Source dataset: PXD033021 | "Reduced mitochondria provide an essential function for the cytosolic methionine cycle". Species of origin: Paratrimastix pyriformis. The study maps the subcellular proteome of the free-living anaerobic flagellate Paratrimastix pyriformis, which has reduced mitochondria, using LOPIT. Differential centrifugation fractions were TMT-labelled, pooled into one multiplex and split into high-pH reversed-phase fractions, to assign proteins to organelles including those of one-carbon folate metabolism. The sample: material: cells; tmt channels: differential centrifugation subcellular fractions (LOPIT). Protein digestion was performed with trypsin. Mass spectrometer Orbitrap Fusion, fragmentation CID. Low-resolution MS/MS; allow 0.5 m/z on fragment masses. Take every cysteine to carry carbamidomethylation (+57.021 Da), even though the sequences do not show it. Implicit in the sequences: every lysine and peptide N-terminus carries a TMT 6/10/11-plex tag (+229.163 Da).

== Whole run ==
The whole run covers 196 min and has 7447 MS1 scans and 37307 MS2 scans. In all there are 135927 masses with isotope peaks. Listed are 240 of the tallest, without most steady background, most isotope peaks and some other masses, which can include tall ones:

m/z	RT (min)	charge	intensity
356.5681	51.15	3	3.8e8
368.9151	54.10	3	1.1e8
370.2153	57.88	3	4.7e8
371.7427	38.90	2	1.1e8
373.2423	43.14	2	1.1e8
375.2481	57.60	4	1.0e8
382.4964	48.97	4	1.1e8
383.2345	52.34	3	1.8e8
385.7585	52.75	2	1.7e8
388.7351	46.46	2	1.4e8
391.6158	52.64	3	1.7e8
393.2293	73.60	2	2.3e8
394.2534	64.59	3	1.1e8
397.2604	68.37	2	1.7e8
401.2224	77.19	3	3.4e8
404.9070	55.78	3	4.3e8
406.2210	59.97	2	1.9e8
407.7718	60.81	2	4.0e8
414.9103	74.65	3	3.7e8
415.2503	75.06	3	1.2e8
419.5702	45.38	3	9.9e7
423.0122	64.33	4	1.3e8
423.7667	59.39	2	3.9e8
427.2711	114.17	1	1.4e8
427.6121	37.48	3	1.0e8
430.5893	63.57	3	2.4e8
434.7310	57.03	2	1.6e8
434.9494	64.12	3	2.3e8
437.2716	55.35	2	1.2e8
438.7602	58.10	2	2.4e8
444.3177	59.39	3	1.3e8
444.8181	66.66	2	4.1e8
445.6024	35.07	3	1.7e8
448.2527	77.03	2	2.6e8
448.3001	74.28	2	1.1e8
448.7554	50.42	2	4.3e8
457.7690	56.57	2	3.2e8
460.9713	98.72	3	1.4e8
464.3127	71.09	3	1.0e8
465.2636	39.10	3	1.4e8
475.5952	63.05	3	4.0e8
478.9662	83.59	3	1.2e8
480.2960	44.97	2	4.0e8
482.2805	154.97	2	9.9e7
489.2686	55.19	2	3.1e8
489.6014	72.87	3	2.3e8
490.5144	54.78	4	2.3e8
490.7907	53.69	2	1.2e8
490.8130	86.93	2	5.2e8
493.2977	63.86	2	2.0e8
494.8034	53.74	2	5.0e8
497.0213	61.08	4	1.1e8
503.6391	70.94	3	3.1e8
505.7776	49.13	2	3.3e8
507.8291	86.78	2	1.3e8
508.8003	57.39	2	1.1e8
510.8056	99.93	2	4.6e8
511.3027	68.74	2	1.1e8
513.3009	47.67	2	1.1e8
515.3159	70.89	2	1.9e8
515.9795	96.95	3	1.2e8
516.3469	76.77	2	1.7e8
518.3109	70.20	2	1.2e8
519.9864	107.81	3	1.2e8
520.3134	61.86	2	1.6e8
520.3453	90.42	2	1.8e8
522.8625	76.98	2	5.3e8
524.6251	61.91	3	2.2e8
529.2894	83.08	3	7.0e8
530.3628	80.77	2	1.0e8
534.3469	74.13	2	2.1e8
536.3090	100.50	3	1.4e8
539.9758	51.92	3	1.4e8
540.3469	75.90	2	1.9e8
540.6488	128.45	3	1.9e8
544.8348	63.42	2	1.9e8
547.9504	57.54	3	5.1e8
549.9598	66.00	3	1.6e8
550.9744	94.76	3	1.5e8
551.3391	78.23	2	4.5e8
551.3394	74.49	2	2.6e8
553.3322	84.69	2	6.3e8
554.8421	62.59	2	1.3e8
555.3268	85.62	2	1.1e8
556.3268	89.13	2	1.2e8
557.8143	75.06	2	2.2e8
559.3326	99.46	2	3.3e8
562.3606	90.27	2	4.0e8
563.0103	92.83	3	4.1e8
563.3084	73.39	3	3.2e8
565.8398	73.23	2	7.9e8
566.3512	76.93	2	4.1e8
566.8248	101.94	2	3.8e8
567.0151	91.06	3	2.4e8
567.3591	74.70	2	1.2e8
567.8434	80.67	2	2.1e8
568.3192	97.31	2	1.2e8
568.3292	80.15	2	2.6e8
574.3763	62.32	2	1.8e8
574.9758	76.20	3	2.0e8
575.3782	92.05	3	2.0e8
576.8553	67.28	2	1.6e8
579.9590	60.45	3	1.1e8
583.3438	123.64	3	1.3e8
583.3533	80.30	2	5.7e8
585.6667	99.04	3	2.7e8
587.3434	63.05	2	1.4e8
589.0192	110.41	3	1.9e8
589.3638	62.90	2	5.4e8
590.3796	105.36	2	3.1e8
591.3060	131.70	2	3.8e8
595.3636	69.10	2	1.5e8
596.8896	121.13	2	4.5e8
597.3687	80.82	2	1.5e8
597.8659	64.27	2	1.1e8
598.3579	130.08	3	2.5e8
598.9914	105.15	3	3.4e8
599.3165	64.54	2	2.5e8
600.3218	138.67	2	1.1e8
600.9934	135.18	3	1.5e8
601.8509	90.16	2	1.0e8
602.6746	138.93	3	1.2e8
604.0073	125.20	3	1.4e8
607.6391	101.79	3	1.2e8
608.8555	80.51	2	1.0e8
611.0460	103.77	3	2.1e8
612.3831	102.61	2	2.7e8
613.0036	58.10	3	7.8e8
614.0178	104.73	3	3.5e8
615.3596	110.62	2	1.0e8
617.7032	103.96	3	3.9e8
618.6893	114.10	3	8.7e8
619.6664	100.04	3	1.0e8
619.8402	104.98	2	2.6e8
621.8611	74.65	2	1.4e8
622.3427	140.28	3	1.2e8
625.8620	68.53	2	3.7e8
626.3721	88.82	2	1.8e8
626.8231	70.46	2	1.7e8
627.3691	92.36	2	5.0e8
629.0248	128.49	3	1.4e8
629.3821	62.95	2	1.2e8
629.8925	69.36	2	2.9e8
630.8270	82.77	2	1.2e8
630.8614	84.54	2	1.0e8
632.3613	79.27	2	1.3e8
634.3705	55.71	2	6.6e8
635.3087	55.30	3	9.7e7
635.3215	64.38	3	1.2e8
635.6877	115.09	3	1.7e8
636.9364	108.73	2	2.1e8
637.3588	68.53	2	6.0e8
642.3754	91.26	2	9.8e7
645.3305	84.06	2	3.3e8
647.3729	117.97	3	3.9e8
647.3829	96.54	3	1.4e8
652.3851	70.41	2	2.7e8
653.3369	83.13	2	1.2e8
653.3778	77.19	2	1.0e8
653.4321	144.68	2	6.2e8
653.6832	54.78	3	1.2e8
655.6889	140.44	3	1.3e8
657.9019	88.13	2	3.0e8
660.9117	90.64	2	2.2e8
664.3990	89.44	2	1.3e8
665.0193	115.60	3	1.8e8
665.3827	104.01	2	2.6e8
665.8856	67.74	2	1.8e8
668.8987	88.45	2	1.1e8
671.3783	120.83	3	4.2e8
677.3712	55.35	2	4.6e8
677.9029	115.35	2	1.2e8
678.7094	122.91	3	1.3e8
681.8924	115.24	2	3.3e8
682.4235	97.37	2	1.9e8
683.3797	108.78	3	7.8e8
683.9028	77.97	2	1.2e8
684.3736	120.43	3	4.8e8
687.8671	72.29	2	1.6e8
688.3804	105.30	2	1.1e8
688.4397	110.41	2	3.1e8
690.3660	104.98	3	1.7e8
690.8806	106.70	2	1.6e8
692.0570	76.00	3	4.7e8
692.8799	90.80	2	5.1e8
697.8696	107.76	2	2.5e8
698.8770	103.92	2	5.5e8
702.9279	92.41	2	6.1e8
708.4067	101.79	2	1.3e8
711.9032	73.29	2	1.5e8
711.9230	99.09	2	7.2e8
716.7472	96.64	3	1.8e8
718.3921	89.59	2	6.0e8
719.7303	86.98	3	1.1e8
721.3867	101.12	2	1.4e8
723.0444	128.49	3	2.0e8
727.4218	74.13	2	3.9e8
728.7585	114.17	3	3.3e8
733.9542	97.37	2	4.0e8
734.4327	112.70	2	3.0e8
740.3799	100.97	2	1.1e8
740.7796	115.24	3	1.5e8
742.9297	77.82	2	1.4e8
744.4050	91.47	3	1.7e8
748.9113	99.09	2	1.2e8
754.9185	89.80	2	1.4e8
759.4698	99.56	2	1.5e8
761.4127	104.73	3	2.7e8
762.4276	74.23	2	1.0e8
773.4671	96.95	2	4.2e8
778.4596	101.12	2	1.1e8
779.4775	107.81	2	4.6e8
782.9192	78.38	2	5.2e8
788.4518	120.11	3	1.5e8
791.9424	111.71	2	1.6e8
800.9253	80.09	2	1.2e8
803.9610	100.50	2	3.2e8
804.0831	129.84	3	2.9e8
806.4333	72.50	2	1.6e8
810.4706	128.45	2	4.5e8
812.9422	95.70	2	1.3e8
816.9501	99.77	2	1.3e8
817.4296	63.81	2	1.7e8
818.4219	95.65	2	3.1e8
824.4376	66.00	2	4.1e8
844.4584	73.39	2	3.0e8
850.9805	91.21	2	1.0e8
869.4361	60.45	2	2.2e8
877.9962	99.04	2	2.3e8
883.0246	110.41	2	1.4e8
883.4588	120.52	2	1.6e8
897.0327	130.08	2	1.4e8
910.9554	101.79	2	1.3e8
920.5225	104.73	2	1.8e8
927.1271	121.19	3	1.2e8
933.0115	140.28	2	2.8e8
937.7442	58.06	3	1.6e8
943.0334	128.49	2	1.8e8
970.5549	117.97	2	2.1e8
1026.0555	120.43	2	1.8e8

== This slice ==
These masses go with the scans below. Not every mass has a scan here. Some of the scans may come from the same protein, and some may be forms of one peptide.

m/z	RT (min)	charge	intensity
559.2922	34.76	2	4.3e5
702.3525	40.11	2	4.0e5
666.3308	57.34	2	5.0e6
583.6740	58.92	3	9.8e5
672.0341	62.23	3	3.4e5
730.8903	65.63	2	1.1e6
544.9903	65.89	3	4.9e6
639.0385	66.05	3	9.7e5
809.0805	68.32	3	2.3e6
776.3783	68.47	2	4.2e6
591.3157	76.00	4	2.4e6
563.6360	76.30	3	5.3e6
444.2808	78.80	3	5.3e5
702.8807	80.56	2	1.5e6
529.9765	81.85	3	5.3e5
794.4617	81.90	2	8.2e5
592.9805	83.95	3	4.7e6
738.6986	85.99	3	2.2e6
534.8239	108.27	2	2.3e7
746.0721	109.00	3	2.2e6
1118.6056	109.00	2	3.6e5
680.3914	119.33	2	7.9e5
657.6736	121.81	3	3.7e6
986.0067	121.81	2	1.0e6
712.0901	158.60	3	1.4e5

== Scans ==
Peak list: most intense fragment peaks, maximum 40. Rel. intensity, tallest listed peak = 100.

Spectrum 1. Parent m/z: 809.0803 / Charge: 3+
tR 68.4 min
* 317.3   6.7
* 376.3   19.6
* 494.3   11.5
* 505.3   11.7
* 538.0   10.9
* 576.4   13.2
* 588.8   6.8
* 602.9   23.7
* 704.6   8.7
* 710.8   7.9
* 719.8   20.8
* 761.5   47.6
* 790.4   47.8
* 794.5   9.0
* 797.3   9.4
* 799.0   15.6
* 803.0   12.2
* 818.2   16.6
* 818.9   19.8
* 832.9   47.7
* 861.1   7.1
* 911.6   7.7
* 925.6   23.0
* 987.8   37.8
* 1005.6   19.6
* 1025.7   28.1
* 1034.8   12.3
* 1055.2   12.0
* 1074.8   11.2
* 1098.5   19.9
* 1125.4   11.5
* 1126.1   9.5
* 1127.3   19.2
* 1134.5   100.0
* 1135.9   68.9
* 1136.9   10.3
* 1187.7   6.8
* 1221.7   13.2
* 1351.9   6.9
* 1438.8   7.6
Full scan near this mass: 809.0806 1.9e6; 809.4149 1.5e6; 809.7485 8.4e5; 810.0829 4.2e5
Best hit: SVTSADREEFSPEGQAEK (prob. 99%)
From: C2H2-type zinc finger transcription factor (PAPYR_2400, A0ABQ8US40)
Peak labels:
- 790.4: b6
- 832.9: b13 2+
- 761.5: y5
- 987.8: y7
- 1025.7: b17 2+
- 925.6: b15 2+
- 719.8: b11 2+
- 376.3: y1
- 1005.6: y16 2+
- 818.2: y12 2+
- 1221.7: y9
- 576.4: y3
- 1055.2: y17 2+
- 505.3: y2
- 494.3: y7 2+
- 1074.8: y8
- 538.0: y8 2+
- 704.6: y4
- 710.8: b11-H2O 2+
- 911.6: y14 2+
- 1438.8: b11
- 1351.9: b10
- 1187.7: b9-NH3
- 317.3: b1

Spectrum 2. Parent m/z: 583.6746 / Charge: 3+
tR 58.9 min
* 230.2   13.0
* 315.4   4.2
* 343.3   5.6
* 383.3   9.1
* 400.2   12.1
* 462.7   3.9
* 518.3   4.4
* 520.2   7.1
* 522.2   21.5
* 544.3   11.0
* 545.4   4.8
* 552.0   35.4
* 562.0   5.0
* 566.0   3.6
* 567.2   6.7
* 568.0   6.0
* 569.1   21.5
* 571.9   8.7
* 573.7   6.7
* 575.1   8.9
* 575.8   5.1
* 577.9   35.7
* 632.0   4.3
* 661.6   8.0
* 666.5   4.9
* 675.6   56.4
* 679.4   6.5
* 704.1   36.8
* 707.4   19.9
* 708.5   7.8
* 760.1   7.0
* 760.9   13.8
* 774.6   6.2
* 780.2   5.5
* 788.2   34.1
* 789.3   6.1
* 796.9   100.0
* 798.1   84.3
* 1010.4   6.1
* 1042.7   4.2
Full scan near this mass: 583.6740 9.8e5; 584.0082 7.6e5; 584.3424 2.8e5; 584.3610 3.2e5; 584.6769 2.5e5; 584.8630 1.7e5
Best hit: LGSGYPSTKPQR (prob. 99%)
From: SAM-dependent methyltransferase (PAPYR_5588, A0ABQ8UMB4)
Peak labels:
- 675.6: y10 2+ or b9 2+
- 704.1: y11 2+
- 577.9: precursor-H2O 3+
- 788.2: b11 2+
- 522.2: y7 2+
- 707.4: b5
- 400.2: y3 or b2
- 544.3: b4
- 383.3: y3-NH3 or b2-NH3
- 708.5: b5 M+1
- 679.4: a5
- 343.3: b1
- 545.4: b4 M+1
- 632.0: y9 2+
- 1042.7: y7

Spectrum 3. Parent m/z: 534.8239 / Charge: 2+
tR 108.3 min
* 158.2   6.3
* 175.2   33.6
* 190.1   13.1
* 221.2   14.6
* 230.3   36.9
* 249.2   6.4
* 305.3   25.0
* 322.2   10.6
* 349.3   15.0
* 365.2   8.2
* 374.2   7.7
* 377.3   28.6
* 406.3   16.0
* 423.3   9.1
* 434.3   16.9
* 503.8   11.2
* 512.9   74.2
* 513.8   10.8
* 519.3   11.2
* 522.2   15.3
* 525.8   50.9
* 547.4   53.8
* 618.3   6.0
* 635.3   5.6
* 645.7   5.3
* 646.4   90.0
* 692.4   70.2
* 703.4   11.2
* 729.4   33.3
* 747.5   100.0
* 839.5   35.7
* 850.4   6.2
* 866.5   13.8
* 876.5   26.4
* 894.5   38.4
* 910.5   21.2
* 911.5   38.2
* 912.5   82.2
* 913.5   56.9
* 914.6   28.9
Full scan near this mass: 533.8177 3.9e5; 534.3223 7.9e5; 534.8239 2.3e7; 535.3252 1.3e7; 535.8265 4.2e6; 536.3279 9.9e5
Best hit: FGIVTFR (prob. 99%)
From: FERM domain-containing protein (PAPYR_3103, A0ABQ8UT07)
Peak labels:
- 747.5: b5
- 646.4: b4
- 692.4: y6
- 547.4: b3
- 525.8: precursor-H2O 2+
- 894.5: b6
- 175.2: y1
- 729.4: b5-H2O
- 377.3: b1
- 876.5: b6-H2O
- 305.3: y2-NH3
- 434.3: b2
- 406.3: a2 or y3-NH3
- 522.2: y4
- 349.3: a1
- 519.3: a3
- 322.2: y2
- 423.3: y3
- 158.2: y1-NH3
- 635.3: y5

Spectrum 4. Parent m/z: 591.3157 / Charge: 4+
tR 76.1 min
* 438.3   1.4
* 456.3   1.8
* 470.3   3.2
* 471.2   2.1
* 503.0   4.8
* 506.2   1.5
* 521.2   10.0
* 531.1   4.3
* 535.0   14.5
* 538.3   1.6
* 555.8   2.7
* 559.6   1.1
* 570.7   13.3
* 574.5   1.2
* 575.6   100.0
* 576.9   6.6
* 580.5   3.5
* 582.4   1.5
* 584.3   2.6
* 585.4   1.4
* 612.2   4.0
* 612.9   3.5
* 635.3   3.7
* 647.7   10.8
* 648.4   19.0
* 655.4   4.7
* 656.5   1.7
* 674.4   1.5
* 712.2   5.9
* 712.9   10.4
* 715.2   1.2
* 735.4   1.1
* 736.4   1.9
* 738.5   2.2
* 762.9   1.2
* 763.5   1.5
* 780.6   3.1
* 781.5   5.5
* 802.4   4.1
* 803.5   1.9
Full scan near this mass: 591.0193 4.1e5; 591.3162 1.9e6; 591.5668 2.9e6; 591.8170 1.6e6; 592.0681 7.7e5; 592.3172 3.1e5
Best hit: LGAIAM(+15.99)HEAYGRPDMQK (prob. 99%)
From: FERM domain-containing protein (PAPYR_3103, A0ABQ8UT07)
Peak labels:
- 535.0: b8 2+
- 570.7: b9 2+ or b14-H2O 3+
- 647.7: y9 2+
- 521.2: y11 3+
- 655.4: b5
- 802.4: b6
- 612.2: y8 2+
- 635.3: y3
- 470.3: b7 2+
- 584.3: b4
- 803.5: b6 M+1
- 656.5: b5 M+1

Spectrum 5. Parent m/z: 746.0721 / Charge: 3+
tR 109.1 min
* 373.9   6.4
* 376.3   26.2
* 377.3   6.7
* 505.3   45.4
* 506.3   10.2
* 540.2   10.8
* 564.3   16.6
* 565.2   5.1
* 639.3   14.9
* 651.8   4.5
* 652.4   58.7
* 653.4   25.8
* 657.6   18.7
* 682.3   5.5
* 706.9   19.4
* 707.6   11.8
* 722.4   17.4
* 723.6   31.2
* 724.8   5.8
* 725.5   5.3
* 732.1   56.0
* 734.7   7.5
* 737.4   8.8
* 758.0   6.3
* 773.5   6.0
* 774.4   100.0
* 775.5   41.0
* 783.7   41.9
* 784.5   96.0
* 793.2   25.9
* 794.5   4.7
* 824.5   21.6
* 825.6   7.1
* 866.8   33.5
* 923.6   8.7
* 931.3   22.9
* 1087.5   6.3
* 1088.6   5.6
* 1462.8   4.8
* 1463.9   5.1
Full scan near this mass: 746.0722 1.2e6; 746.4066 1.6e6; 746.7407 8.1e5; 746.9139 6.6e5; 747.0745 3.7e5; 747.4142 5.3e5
Best hit: YGNPIPGQQEVTAFEK (prob. 99%)
From: Stromal cell-derived factor 2 (PAPYR_3825, A0ABQ8UPZ2)
Peak labels:
- 774.4: b5
- 652.4: y3
- 732.1: y11 2+
- 505.3: y2
- 775.5: b5 M+1
- 866.8: b14 2+
- 723.6: y4
- 376.3: y1
- 793.2: b13 2+
- 653.4: y3 M+1
- 931.3: b15 2+
- 824.5: y5
- 706.9: b11 2+
- 657.6: b10 2+
- 564.3: b3
- 506.3: y2 M+1
- 923.6: y6
- 825.6: y5 M+1
- 377.3: y1 M+1
- 724.8: y4 M+1
- 1463.9: y11 M+1
- 565.2: b3 M+1
- 1462.8: y11

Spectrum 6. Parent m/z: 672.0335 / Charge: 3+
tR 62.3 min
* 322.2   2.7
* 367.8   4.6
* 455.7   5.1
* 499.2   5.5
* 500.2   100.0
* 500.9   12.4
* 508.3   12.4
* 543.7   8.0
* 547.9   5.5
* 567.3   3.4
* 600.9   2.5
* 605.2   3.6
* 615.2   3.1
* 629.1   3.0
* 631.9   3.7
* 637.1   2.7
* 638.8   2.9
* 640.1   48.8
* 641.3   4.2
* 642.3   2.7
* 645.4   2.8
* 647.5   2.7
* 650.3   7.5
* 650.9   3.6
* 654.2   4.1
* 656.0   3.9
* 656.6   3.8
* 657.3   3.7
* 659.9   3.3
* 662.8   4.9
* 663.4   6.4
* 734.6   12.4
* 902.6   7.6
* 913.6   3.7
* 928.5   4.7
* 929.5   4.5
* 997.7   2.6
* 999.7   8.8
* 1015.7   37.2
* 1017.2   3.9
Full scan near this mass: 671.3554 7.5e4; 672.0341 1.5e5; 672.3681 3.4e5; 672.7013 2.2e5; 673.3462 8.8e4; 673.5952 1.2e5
Best hit: TASPPSSASPPAPSSSK (prob. 90%)
From: Nascent polypeptide-associated complex subunit alpha, muscle-specific form-like (PAPYR_319, A0ABQ8UY79)
Peak labels:
- 500.2: y8 2+
- 1015.7: b9
- 508.3: b9 2+
- 734.6: y5
- 999.7: y8
- 902.6: y7
- 928.5: b8

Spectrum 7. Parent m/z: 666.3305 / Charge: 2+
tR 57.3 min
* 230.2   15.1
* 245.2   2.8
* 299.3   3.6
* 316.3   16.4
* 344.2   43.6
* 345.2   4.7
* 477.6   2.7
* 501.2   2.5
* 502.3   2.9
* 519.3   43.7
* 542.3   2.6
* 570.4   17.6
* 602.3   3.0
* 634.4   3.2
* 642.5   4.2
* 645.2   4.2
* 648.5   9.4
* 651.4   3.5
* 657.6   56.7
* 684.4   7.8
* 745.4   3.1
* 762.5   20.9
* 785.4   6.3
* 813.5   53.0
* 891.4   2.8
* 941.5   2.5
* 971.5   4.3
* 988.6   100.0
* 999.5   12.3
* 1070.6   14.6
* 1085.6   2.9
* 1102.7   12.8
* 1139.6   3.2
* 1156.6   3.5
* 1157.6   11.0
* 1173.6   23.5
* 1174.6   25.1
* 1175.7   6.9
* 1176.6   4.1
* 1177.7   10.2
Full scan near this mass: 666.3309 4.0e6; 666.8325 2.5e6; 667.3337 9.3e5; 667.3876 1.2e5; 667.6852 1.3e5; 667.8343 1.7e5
Best hit: NPENEWASR (prob. 99%)
From: Stromal cell-derived factor 2 (PAPYR_3825, A0ABQ8UPZ2)
Peak labels:
- 988.6: y8
- 657.6: precursor-H2O 2+
- 813.5: b5
- 519.3: y4
- 344.2: b1
- 762.5: y6
- 570.4: b3
- 316.3: a1
- 1070.6: b7
- 999.5: b6
- 1157.6: b8
- 648.5: y5
- 684.4: b4
- 785.4: a5
- 1139.6: b8-H2O
- 745.4: y6-NH3
- 502.3: y4-NH3
- 891.4: y7
- 245.2: y2-NH3
- 542.3: a3
- 501.2: y4-H2O

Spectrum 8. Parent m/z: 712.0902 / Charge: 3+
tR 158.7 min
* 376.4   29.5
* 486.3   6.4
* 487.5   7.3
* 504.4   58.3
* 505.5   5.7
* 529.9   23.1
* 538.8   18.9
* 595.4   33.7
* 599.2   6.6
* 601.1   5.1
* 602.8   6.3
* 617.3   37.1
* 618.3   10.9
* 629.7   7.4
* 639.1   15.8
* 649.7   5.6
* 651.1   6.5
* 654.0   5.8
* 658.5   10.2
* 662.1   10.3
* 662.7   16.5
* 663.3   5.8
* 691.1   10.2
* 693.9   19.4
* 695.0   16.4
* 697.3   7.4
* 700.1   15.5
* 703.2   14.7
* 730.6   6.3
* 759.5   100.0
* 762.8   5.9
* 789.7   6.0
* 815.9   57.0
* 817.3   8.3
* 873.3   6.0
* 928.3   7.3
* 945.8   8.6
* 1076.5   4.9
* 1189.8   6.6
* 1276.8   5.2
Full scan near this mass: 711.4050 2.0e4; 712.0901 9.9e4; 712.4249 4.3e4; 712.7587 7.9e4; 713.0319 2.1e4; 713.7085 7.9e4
Best hit: FAVAEDTLISQLIQK (prob. 99%)
From: FERM domain-containing protein (PAPYR_3103, A0ABQ8UT07)
Peak labels:
- 504.4: y2
- 815.9: b13 2+
- 617.3: y3
- 595.4: b9 2+
- 376.4: y1
- 529.9: y7 2+ or b8-H2O 2+
- 538.8: b8 2+
- 639.1: b10 2+
- 703.2: b11 2+
- 618.3: y3 M+1
- 945.8: y6
- 487.5: y2-NH3
- 1189.8: b9
- 730.6: y4
- 505.5: y2 M+1
- 1276.8: b10
- 1076.5: b8

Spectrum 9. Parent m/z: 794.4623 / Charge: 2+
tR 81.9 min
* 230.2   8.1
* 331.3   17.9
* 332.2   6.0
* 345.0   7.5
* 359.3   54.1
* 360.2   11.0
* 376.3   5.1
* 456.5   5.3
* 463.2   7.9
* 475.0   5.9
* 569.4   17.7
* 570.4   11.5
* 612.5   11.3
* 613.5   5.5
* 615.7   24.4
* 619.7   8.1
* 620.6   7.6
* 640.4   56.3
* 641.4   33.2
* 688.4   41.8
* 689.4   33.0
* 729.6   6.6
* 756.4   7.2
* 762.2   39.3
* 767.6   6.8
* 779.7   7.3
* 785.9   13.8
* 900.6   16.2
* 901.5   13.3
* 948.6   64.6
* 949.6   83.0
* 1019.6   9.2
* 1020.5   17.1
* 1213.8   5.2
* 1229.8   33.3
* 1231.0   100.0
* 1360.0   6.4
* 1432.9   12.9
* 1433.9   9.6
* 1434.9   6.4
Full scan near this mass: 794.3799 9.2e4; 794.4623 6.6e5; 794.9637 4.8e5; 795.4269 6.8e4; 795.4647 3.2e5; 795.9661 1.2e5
Best hit: EPLAPYPQSK (prob. 99%)
From: dual-specificity kinase (PAPYR_1970, A0ABQ8USH9)
Peak labels:
- 948.6: y6
- 640.4: b4
- 359.3: b1
- 688.4: y4
- 1229.8: y9
- 615.7: y9 2+
- 331.3: a1
- 569.4: b3
- 900.6: b6
- 612.5: a4
- 360.2: b1 M+1
- 1019.6: y7
- 463.2: y2
- 475.0: y6 2+
- 456.5: b2
- 376.3: y1

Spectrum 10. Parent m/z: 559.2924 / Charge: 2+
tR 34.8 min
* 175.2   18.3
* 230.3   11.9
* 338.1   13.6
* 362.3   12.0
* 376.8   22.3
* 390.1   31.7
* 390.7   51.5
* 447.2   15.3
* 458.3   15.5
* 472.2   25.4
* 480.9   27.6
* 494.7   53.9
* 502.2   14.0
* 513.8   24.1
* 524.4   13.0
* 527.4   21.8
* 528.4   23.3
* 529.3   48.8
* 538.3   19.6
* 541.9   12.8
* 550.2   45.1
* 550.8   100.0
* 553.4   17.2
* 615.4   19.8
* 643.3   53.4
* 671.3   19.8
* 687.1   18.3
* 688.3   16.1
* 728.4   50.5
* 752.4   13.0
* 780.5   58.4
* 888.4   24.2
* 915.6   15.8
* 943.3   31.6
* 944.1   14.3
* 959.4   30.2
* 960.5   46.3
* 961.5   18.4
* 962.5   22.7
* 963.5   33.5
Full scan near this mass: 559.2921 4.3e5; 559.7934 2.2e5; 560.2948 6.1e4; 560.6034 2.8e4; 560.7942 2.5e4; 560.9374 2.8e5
Best hit: CGPVHYR (prob. 65%) or other (prob. 35%)
From: C2H2-type zinc finger transcription factor (PAPYR_2400, A0ABQ8US40), if the peptide is right
Peak labels:
- 780.5: b5
- 643.3: b4
- 390.7: b5 2+
- 728.4: y6
- 550.2: precursor-H2O 2+
- 390.1: b1
- 943.3: b6
- 472.2: b6 2+
- 671.3: y5
- 458.3: y3-NH3
- 447.2: b2
- 338.1: y2
- 362.3: a1

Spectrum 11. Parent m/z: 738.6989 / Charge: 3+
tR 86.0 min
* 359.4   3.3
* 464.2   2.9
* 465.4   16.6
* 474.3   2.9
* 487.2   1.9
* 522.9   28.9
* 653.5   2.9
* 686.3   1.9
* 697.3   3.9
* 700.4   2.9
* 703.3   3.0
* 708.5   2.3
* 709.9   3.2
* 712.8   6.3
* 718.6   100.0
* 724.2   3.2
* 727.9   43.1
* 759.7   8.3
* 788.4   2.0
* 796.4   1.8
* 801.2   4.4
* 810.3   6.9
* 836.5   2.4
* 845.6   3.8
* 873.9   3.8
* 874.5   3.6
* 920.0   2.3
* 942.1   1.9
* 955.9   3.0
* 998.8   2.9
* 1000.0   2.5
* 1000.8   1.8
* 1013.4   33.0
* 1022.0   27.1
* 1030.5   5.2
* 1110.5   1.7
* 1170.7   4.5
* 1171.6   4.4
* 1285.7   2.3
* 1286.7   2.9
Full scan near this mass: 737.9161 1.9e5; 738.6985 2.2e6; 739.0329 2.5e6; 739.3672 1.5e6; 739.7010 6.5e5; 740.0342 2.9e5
Best hit: none found

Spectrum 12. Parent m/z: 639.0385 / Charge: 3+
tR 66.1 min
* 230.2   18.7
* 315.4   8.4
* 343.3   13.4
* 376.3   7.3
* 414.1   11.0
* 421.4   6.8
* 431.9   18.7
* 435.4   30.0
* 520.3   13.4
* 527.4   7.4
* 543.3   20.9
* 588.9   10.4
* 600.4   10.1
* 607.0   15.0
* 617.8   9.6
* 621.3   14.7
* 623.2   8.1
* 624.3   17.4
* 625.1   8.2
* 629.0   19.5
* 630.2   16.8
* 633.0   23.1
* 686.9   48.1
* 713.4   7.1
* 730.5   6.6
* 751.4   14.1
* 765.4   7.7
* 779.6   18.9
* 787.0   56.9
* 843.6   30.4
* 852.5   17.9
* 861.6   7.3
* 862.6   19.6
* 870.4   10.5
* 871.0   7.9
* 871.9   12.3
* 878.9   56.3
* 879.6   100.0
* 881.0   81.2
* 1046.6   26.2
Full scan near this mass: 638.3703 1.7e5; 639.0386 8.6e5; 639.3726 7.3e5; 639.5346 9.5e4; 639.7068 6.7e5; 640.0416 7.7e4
Best hit: IAEGLRPSPGSTGSK (prob. 99%)
From: Nascent polypeptide-associated complex subunit alpha, muscle-specific form-like (PAPYR_319, A0ABQ8UY79)
Peak labels:
- 787.0: y14 2+
- 686.9: y12 2+
- 435.4: b6 2+
- 1046.6: y9
- 633.0: precursor-H2O 3+
- 543.3: b3
- 862.6: y7
- 431.9: y7 2+
- 852.5: b6-NH3
- 621.3: y4
- 751.4: y13 2+
- 343.3: b1
- 520.3: y3
- 414.1: b2
- 600.4: b4
- 315.4: a1
- 765.4: y6
- 527.4: b8 2+
- 376.3: y1
- 713.4: b5

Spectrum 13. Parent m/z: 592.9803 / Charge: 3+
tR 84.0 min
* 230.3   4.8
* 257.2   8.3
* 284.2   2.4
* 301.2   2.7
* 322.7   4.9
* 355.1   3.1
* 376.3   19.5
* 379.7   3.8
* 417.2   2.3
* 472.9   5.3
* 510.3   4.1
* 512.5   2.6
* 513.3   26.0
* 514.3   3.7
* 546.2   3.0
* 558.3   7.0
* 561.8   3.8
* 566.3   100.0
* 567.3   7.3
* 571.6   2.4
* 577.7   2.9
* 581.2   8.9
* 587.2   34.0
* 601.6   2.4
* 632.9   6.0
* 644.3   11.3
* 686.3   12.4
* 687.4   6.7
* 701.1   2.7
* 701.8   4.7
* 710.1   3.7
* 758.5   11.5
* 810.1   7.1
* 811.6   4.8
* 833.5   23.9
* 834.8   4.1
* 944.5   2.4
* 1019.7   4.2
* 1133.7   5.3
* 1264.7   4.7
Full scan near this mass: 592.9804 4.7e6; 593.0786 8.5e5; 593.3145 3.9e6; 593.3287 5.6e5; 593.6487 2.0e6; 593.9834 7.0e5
Best hit: QAEQFWNMHK (prob. 99%)
From: C2H2-type zinc finger transcription factor (PAPYR_2400, A0ABQ8US40)
Peak labels:
- 587.2: precursor-H2O 3+
- 513.3: y2
- 833.5: b5
- 376.3: y1
- 686.3: b4
- 758.5: y4
- 644.3: y3
- 257.2: y2 2+
- 558.3: b3
- 687.4: b4 M+1
- 632.9: b8 2+
- 1133.7: b7
- 472.9: y5 2+
- 322.7: y3 2+
- 1264.7: b8
- 510.3: b6 2+
- 379.7: y4 2+
- 514.3: y2 M+1
- 944.5: y5
- 417.2: b5 2+

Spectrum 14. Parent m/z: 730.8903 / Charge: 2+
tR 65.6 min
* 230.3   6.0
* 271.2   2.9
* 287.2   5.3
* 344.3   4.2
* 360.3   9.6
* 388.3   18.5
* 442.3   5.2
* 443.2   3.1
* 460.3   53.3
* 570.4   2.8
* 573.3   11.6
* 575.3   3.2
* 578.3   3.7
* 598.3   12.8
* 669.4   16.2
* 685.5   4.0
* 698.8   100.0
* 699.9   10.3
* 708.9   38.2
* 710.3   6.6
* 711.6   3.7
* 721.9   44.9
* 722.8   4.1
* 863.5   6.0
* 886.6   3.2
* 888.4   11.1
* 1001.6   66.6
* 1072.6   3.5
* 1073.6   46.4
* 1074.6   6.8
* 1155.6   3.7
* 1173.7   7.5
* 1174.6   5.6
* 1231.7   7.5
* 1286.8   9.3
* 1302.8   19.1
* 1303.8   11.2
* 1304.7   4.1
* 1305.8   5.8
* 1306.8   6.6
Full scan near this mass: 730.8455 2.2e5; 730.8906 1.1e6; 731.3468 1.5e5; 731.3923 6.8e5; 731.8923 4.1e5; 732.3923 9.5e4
Best hit: GTPIQCDATIR (prob. 99%)
From: Stromal cell-derived factor 2 (PAPYR_3825, A0ABQ8UPZ2)
Peak labels:
- 1001.6: b7
- 460.3: y4
- 1073.6: y9
- 721.9: precursor-H2O 2+
- 388.3: b2
- 598.3: b4
- 360.3: a2
- 1286.8: b10
- 1173.7: b9
- 1074.6: y9 M+1
- 863.5: y7
- 287.2: b1
- 442.3: y4-H2O
- 1155.6: b9-H2O
- 1072.6: b8
- 575.3: y5
- 886.6: b6
- 271.2: y2-NH3
- 570.4: a4

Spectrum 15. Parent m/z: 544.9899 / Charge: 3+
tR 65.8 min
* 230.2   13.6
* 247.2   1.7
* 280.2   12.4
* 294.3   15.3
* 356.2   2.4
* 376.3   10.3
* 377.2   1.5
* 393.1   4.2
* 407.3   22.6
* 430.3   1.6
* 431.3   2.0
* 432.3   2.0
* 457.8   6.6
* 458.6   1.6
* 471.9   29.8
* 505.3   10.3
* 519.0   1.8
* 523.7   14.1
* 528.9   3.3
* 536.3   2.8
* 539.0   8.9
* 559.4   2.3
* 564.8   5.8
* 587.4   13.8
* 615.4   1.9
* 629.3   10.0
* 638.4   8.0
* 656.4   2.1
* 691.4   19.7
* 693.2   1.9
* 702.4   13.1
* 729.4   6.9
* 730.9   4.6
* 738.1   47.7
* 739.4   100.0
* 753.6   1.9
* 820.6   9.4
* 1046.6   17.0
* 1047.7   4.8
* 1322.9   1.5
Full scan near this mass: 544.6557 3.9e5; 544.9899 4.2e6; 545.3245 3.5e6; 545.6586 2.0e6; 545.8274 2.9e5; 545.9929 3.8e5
Best hit: KPEEWEK (prob. 99%)
From: FERM domain-containing protein (PAPYR_3103, A0ABQ8UT07)
Peak labels:
- 471.9: b4 2+
- 407.3: b3 2+
- 691.4: y3
- 1046.6: y6
- 294.3: b1 2+
- 523.7: y6 2+
- 587.4: b1
- 505.3: y2
- 376.3: y1
- 629.3: b6 2+
- 820.6: y4
- 539.0: precursor-H2O 3+
- 564.8: b5 2+
- 1047.7: y6 M+1
- 559.4: a1
- 377.2: y1 M+1

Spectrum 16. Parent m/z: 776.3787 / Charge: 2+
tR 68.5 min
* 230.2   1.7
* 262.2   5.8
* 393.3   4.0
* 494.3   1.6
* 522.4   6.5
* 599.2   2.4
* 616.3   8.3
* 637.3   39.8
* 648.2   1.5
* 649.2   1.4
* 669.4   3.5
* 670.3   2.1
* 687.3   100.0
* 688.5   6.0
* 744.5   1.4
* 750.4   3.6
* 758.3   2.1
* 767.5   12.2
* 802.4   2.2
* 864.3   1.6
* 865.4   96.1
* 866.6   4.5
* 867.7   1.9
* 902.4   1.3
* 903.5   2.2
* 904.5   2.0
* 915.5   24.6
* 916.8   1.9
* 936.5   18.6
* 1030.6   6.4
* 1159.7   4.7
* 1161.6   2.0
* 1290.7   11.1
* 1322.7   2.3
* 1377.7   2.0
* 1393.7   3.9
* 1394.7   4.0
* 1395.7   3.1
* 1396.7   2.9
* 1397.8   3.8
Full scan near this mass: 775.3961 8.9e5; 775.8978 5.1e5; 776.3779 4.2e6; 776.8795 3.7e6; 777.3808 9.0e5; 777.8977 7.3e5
Best hit: YEDLDAPQESR (prob. 99%)
From: C2H2-type zinc finger transcription factor (PAPYR_2400, A0ABQ8US40)
Peak labels:
- 687.3: y6
- 865.4: b5
- 637.3: b3
- 915.5: y8
- 936.5: b6
- 767.5: precursor-H2O 2+
- 1290.7: b9
- 616.3: y5
- 522.4: b2
- 1030.6: y9
- 688.5: y6 M+1
- 262.2: y2
- 1159.7: y10
- 866.6: b5 M+1
- 393.3: b1
- 750.4: b4
- 669.4: y6-H2O
- 599.2: y5-NH3
- 802.4: y7
- 1377.7: b10
- 1161.6: b8
- 494.3: a2

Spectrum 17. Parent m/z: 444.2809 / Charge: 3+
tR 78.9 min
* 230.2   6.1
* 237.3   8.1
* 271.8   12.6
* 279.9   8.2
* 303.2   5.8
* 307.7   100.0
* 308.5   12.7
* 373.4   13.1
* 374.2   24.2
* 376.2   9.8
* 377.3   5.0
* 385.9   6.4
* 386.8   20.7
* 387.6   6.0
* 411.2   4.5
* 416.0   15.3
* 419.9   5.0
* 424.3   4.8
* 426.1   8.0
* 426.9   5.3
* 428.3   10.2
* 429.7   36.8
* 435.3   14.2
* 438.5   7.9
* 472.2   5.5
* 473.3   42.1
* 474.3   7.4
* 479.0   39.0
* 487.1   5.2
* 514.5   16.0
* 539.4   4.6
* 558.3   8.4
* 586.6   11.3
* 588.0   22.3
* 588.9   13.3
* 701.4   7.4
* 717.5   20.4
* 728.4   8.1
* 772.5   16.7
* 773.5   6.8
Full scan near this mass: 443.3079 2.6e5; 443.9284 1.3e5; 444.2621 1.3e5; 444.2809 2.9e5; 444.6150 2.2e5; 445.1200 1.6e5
Best hit: RLDMLPK (prob. 80%) or other (prob. 20%)
From: SAM-dependent methyltransferase (PAPYR_5588, A0ABQ8UMB4), if the peptide is right
Peak labels:
- 307.7: b3 2+
- 473.3: y2
- 429.7: b5 2+
- 717.5: y4
- 373.4: b4 2+
- 586.6: y3 or a3
- 376.2: y1
- 237.3: y2 2+
- 438.5: precursor-H2O 3+
- 474.3: y2 M+1

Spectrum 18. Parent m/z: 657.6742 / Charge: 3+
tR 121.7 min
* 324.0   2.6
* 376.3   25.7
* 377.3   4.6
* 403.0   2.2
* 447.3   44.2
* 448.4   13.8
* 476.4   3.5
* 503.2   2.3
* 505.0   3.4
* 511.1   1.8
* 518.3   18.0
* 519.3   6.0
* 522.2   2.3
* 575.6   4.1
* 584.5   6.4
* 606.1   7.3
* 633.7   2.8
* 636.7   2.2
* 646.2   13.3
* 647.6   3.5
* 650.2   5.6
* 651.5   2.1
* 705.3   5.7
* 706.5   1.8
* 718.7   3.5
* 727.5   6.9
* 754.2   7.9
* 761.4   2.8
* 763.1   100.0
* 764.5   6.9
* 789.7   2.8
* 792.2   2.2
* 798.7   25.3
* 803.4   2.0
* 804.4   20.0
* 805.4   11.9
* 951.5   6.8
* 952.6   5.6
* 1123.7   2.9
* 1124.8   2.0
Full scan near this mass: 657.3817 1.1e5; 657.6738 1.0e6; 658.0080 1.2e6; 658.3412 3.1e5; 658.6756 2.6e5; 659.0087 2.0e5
Best hit: SMWAVFGDSDQAAK (prob. 99%)
From: C2H2-type zinc finger transcription factor (PAPYR_2400, A0ABQ8US40)
Peak labels:
- 763.1: b12 2+
- 447.3: y2
- 376.3: y1
- 798.7: b13 2+
- 804.4: b5
- 518.3: y3
- 448.4: y2 M+1
- 646.2: y4
- 805.4: b5 M+1
- 727.5: b11 2+
- 951.5: b6
- 584.5: y9 2+
- 519.3: y3 M+1
- 705.3: b4
- 377.3: y1 M+1
- 1123.7: b8
- 761.4: y5
- 633.7: y10 2+
- 1124.8: b8 M+1
- 706.5: b4 M+1

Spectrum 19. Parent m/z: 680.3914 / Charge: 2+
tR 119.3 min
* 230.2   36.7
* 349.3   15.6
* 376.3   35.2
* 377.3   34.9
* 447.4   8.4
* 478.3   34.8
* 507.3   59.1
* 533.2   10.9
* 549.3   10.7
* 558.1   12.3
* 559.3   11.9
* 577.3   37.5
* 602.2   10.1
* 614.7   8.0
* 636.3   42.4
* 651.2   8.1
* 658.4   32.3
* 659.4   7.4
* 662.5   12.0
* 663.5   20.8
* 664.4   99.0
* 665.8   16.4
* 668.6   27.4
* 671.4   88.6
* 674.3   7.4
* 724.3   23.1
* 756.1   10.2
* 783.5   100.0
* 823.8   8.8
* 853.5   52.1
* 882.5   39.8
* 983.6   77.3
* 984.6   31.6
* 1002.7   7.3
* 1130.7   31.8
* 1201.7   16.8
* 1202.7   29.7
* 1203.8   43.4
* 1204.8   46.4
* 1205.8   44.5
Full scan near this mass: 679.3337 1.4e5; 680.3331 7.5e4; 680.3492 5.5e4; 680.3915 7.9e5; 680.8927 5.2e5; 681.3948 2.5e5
Best hit: FTVFEMK (prob. 99%)
From: SAM-dependent methyltransferase (PAPYR_5588, A0ABQ8UMB4)
Peak labels:
- 783.5: y4
- 671.4: precursor-H2O 2+
- 983.6: y6
- 507.3: y2
- 853.5: b5
- 636.3: y3
- 882.5: y5
- 577.3: b3
- 376.3: y1
- 478.3: b2
- 984.6: y6 M+1
- 724.3: b4
- 349.3: a1
- 549.3: a3

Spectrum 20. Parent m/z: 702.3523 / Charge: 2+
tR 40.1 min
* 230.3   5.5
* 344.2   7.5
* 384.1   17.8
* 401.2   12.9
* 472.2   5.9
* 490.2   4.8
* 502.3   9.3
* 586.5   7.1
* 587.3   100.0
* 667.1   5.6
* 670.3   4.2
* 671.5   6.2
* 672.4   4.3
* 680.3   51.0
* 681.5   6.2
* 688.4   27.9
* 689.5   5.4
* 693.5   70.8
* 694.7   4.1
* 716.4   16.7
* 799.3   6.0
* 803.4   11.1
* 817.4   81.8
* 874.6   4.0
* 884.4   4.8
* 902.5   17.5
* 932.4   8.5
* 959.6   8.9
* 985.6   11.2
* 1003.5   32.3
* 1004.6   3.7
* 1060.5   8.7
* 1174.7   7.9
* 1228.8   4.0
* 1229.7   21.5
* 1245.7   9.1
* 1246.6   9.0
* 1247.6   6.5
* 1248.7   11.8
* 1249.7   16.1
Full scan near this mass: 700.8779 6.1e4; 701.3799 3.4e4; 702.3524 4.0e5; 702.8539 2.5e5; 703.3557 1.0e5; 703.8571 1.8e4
Best hit: NQDESVTPER (prob. 99%)
From: C2H2-type zinc finger transcription factor (PAPYR_2400, A0ABQ8US40)
Peak labels:
- 587.3: b3
- 817.4: y7
- 693.5: precursor-H2O 2+
- 1003.5: b7
- 688.4: y6 or a4
- 1229.7: b9
- 384.1: y3-NH3
- 902.5: b6
- 716.4: b4
- 401.2: y3
- 985.6: b7-H2O
- 803.4: b5
- 502.3: y4
- 1060.5: y9
- 932.4: y8
- 344.2: b1
- 671.5: y6-NH3
- 799.3: y7-H2O
- 472.2: b2
- 884.4: b6-H2O
- 670.3: y6-H2O
- 874.6: a6
- 1004.6: b7 M+1

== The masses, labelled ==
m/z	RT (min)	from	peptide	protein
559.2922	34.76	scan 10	CGPVHYR (uncertain)	C2H2-type zinc finger transcription factor (A0ABQ8US40), if the peptide is right
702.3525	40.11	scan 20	NQDESVTPER	C2H2-type zinc finger transcription factor (A0ABQ8US40)
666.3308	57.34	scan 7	NPENEWASR	Stromal cell-derived factor 2 (A0ABQ8UPZ2)
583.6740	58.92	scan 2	LGSGYPSTKPQR	SAM-dependent methyltransferase (A0ABQ8UMB4)
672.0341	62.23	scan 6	TASPPSSASPPAPSSSK	Nascent polypeptide-associated complex subunit alpha, muscle-specific form-like (A0ABQ8UY79)
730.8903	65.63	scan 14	GTPIQCDATIR	Stromal cell-derived factor 2 (A0ABQ8UPZ2)
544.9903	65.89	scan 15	KPEEWEK	FERM domain-containing protein (A0ABQ8UT07)
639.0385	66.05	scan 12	IAEGLRPSPGSTGSK	Nascent polypeptide-associated complex subunit alpha, muscle-specific form-like (A0ABQ8UY79)
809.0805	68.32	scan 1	SVTSADREEFSPEGQAEK	C2H2-type zinc finger transcription factor (A0ABQ8US40)
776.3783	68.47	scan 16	YEDLDAPQESR	C2H2-type zinc finger transcription factor (A0ABQ8US40)
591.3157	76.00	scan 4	LGAIAM(+15.99)HEAYGRPDMQK	FERM domain-containing protein (A0ABQ8UT07)
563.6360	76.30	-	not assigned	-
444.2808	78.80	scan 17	RLDMLPK (uncertain)	SAM-dependent methyltransferase (A0ABQ8UMB4), if the peptide is right
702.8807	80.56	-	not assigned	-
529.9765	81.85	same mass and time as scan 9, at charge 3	EPLAPYPQSK	dual-specificity kinase (A0ABQ8USH9)
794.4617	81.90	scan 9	EPLAPYPQSK	dual-specificity kinase (A0ABQ8USH9)
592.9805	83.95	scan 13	QAEQFWNMHK	C2H2-type zinc finger transcription factor (A0ABQ8US40)
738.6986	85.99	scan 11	not assigned	-
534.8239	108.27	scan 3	FGIVTFR	FERM domain-containing protein (A0ABQ8UT07)
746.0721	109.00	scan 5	YGNPIPGQQEVTAFEK	Stromal cell-derived factor 2 (A0ABQ8UPZ2)
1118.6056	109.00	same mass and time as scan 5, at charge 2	YGNPIPGQQEVTAFEK	Stromal cell-derived factor 2 (A0ABQ8UPZ2)
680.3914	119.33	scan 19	FTVFEMK	SAM-dependent methyltransferase (A0ABQ8UMB4)
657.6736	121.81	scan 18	SMWAVFGDSDQAAK	C2H2-type zinc finger transcription factor (A0ABQ8US40)
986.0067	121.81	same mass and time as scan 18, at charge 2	SMWAVFGDSDQAAK	C2H2-type zinc finger transcription factor (A0ABQ8US40)
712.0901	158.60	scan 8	FAVAEDTLISQLIQK	FERM domain-containing protein (A0ABQ8UT07)

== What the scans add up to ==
- Scans 1, 13, 16, 18 and 20: 5 peptides of C2H2-type zinc finger transcription factor (PAPYR_2400, A0ABQ8US40). These scans cover residues 22-31, 47-56, 105-122, 215-228 and 580-590 of its 653 residues. Scan 10 may belong here too.
- Scans 2 and 19: 2 peptides of SAM-dependent methyltransferase (PAPYR_5588, A0ABQ8UMB4). These scans cover residues 232-243 and 312-318 of its 491 residues. Scan 17 may belong here too.
- Scans 3, 4, 8 and 15: 4 peptides of FERM domain-containing protein (PAPYR_3103, A0ABQ8UT07). These scans cover residues 16-30, 115-131, 156-162 and 232-238 of its 352 residues.
- Scans 5, 7 and 14: 3 peptides of Stromal cell-derived factor 2 (PAPYR_3825, A0ABQ8UPZ2). These scans cover residues 100-110, 190-205 and 207-215 of its 287 residues.
- Scans 6 and 12: 2 peptides of Nascent polypeptide-associated complex subunit alpha, muscle-specific form-like (PAPYR_319, A0ABQ8UY79). These scans cover residues 95-111 and 492-506 of its 1229 residues.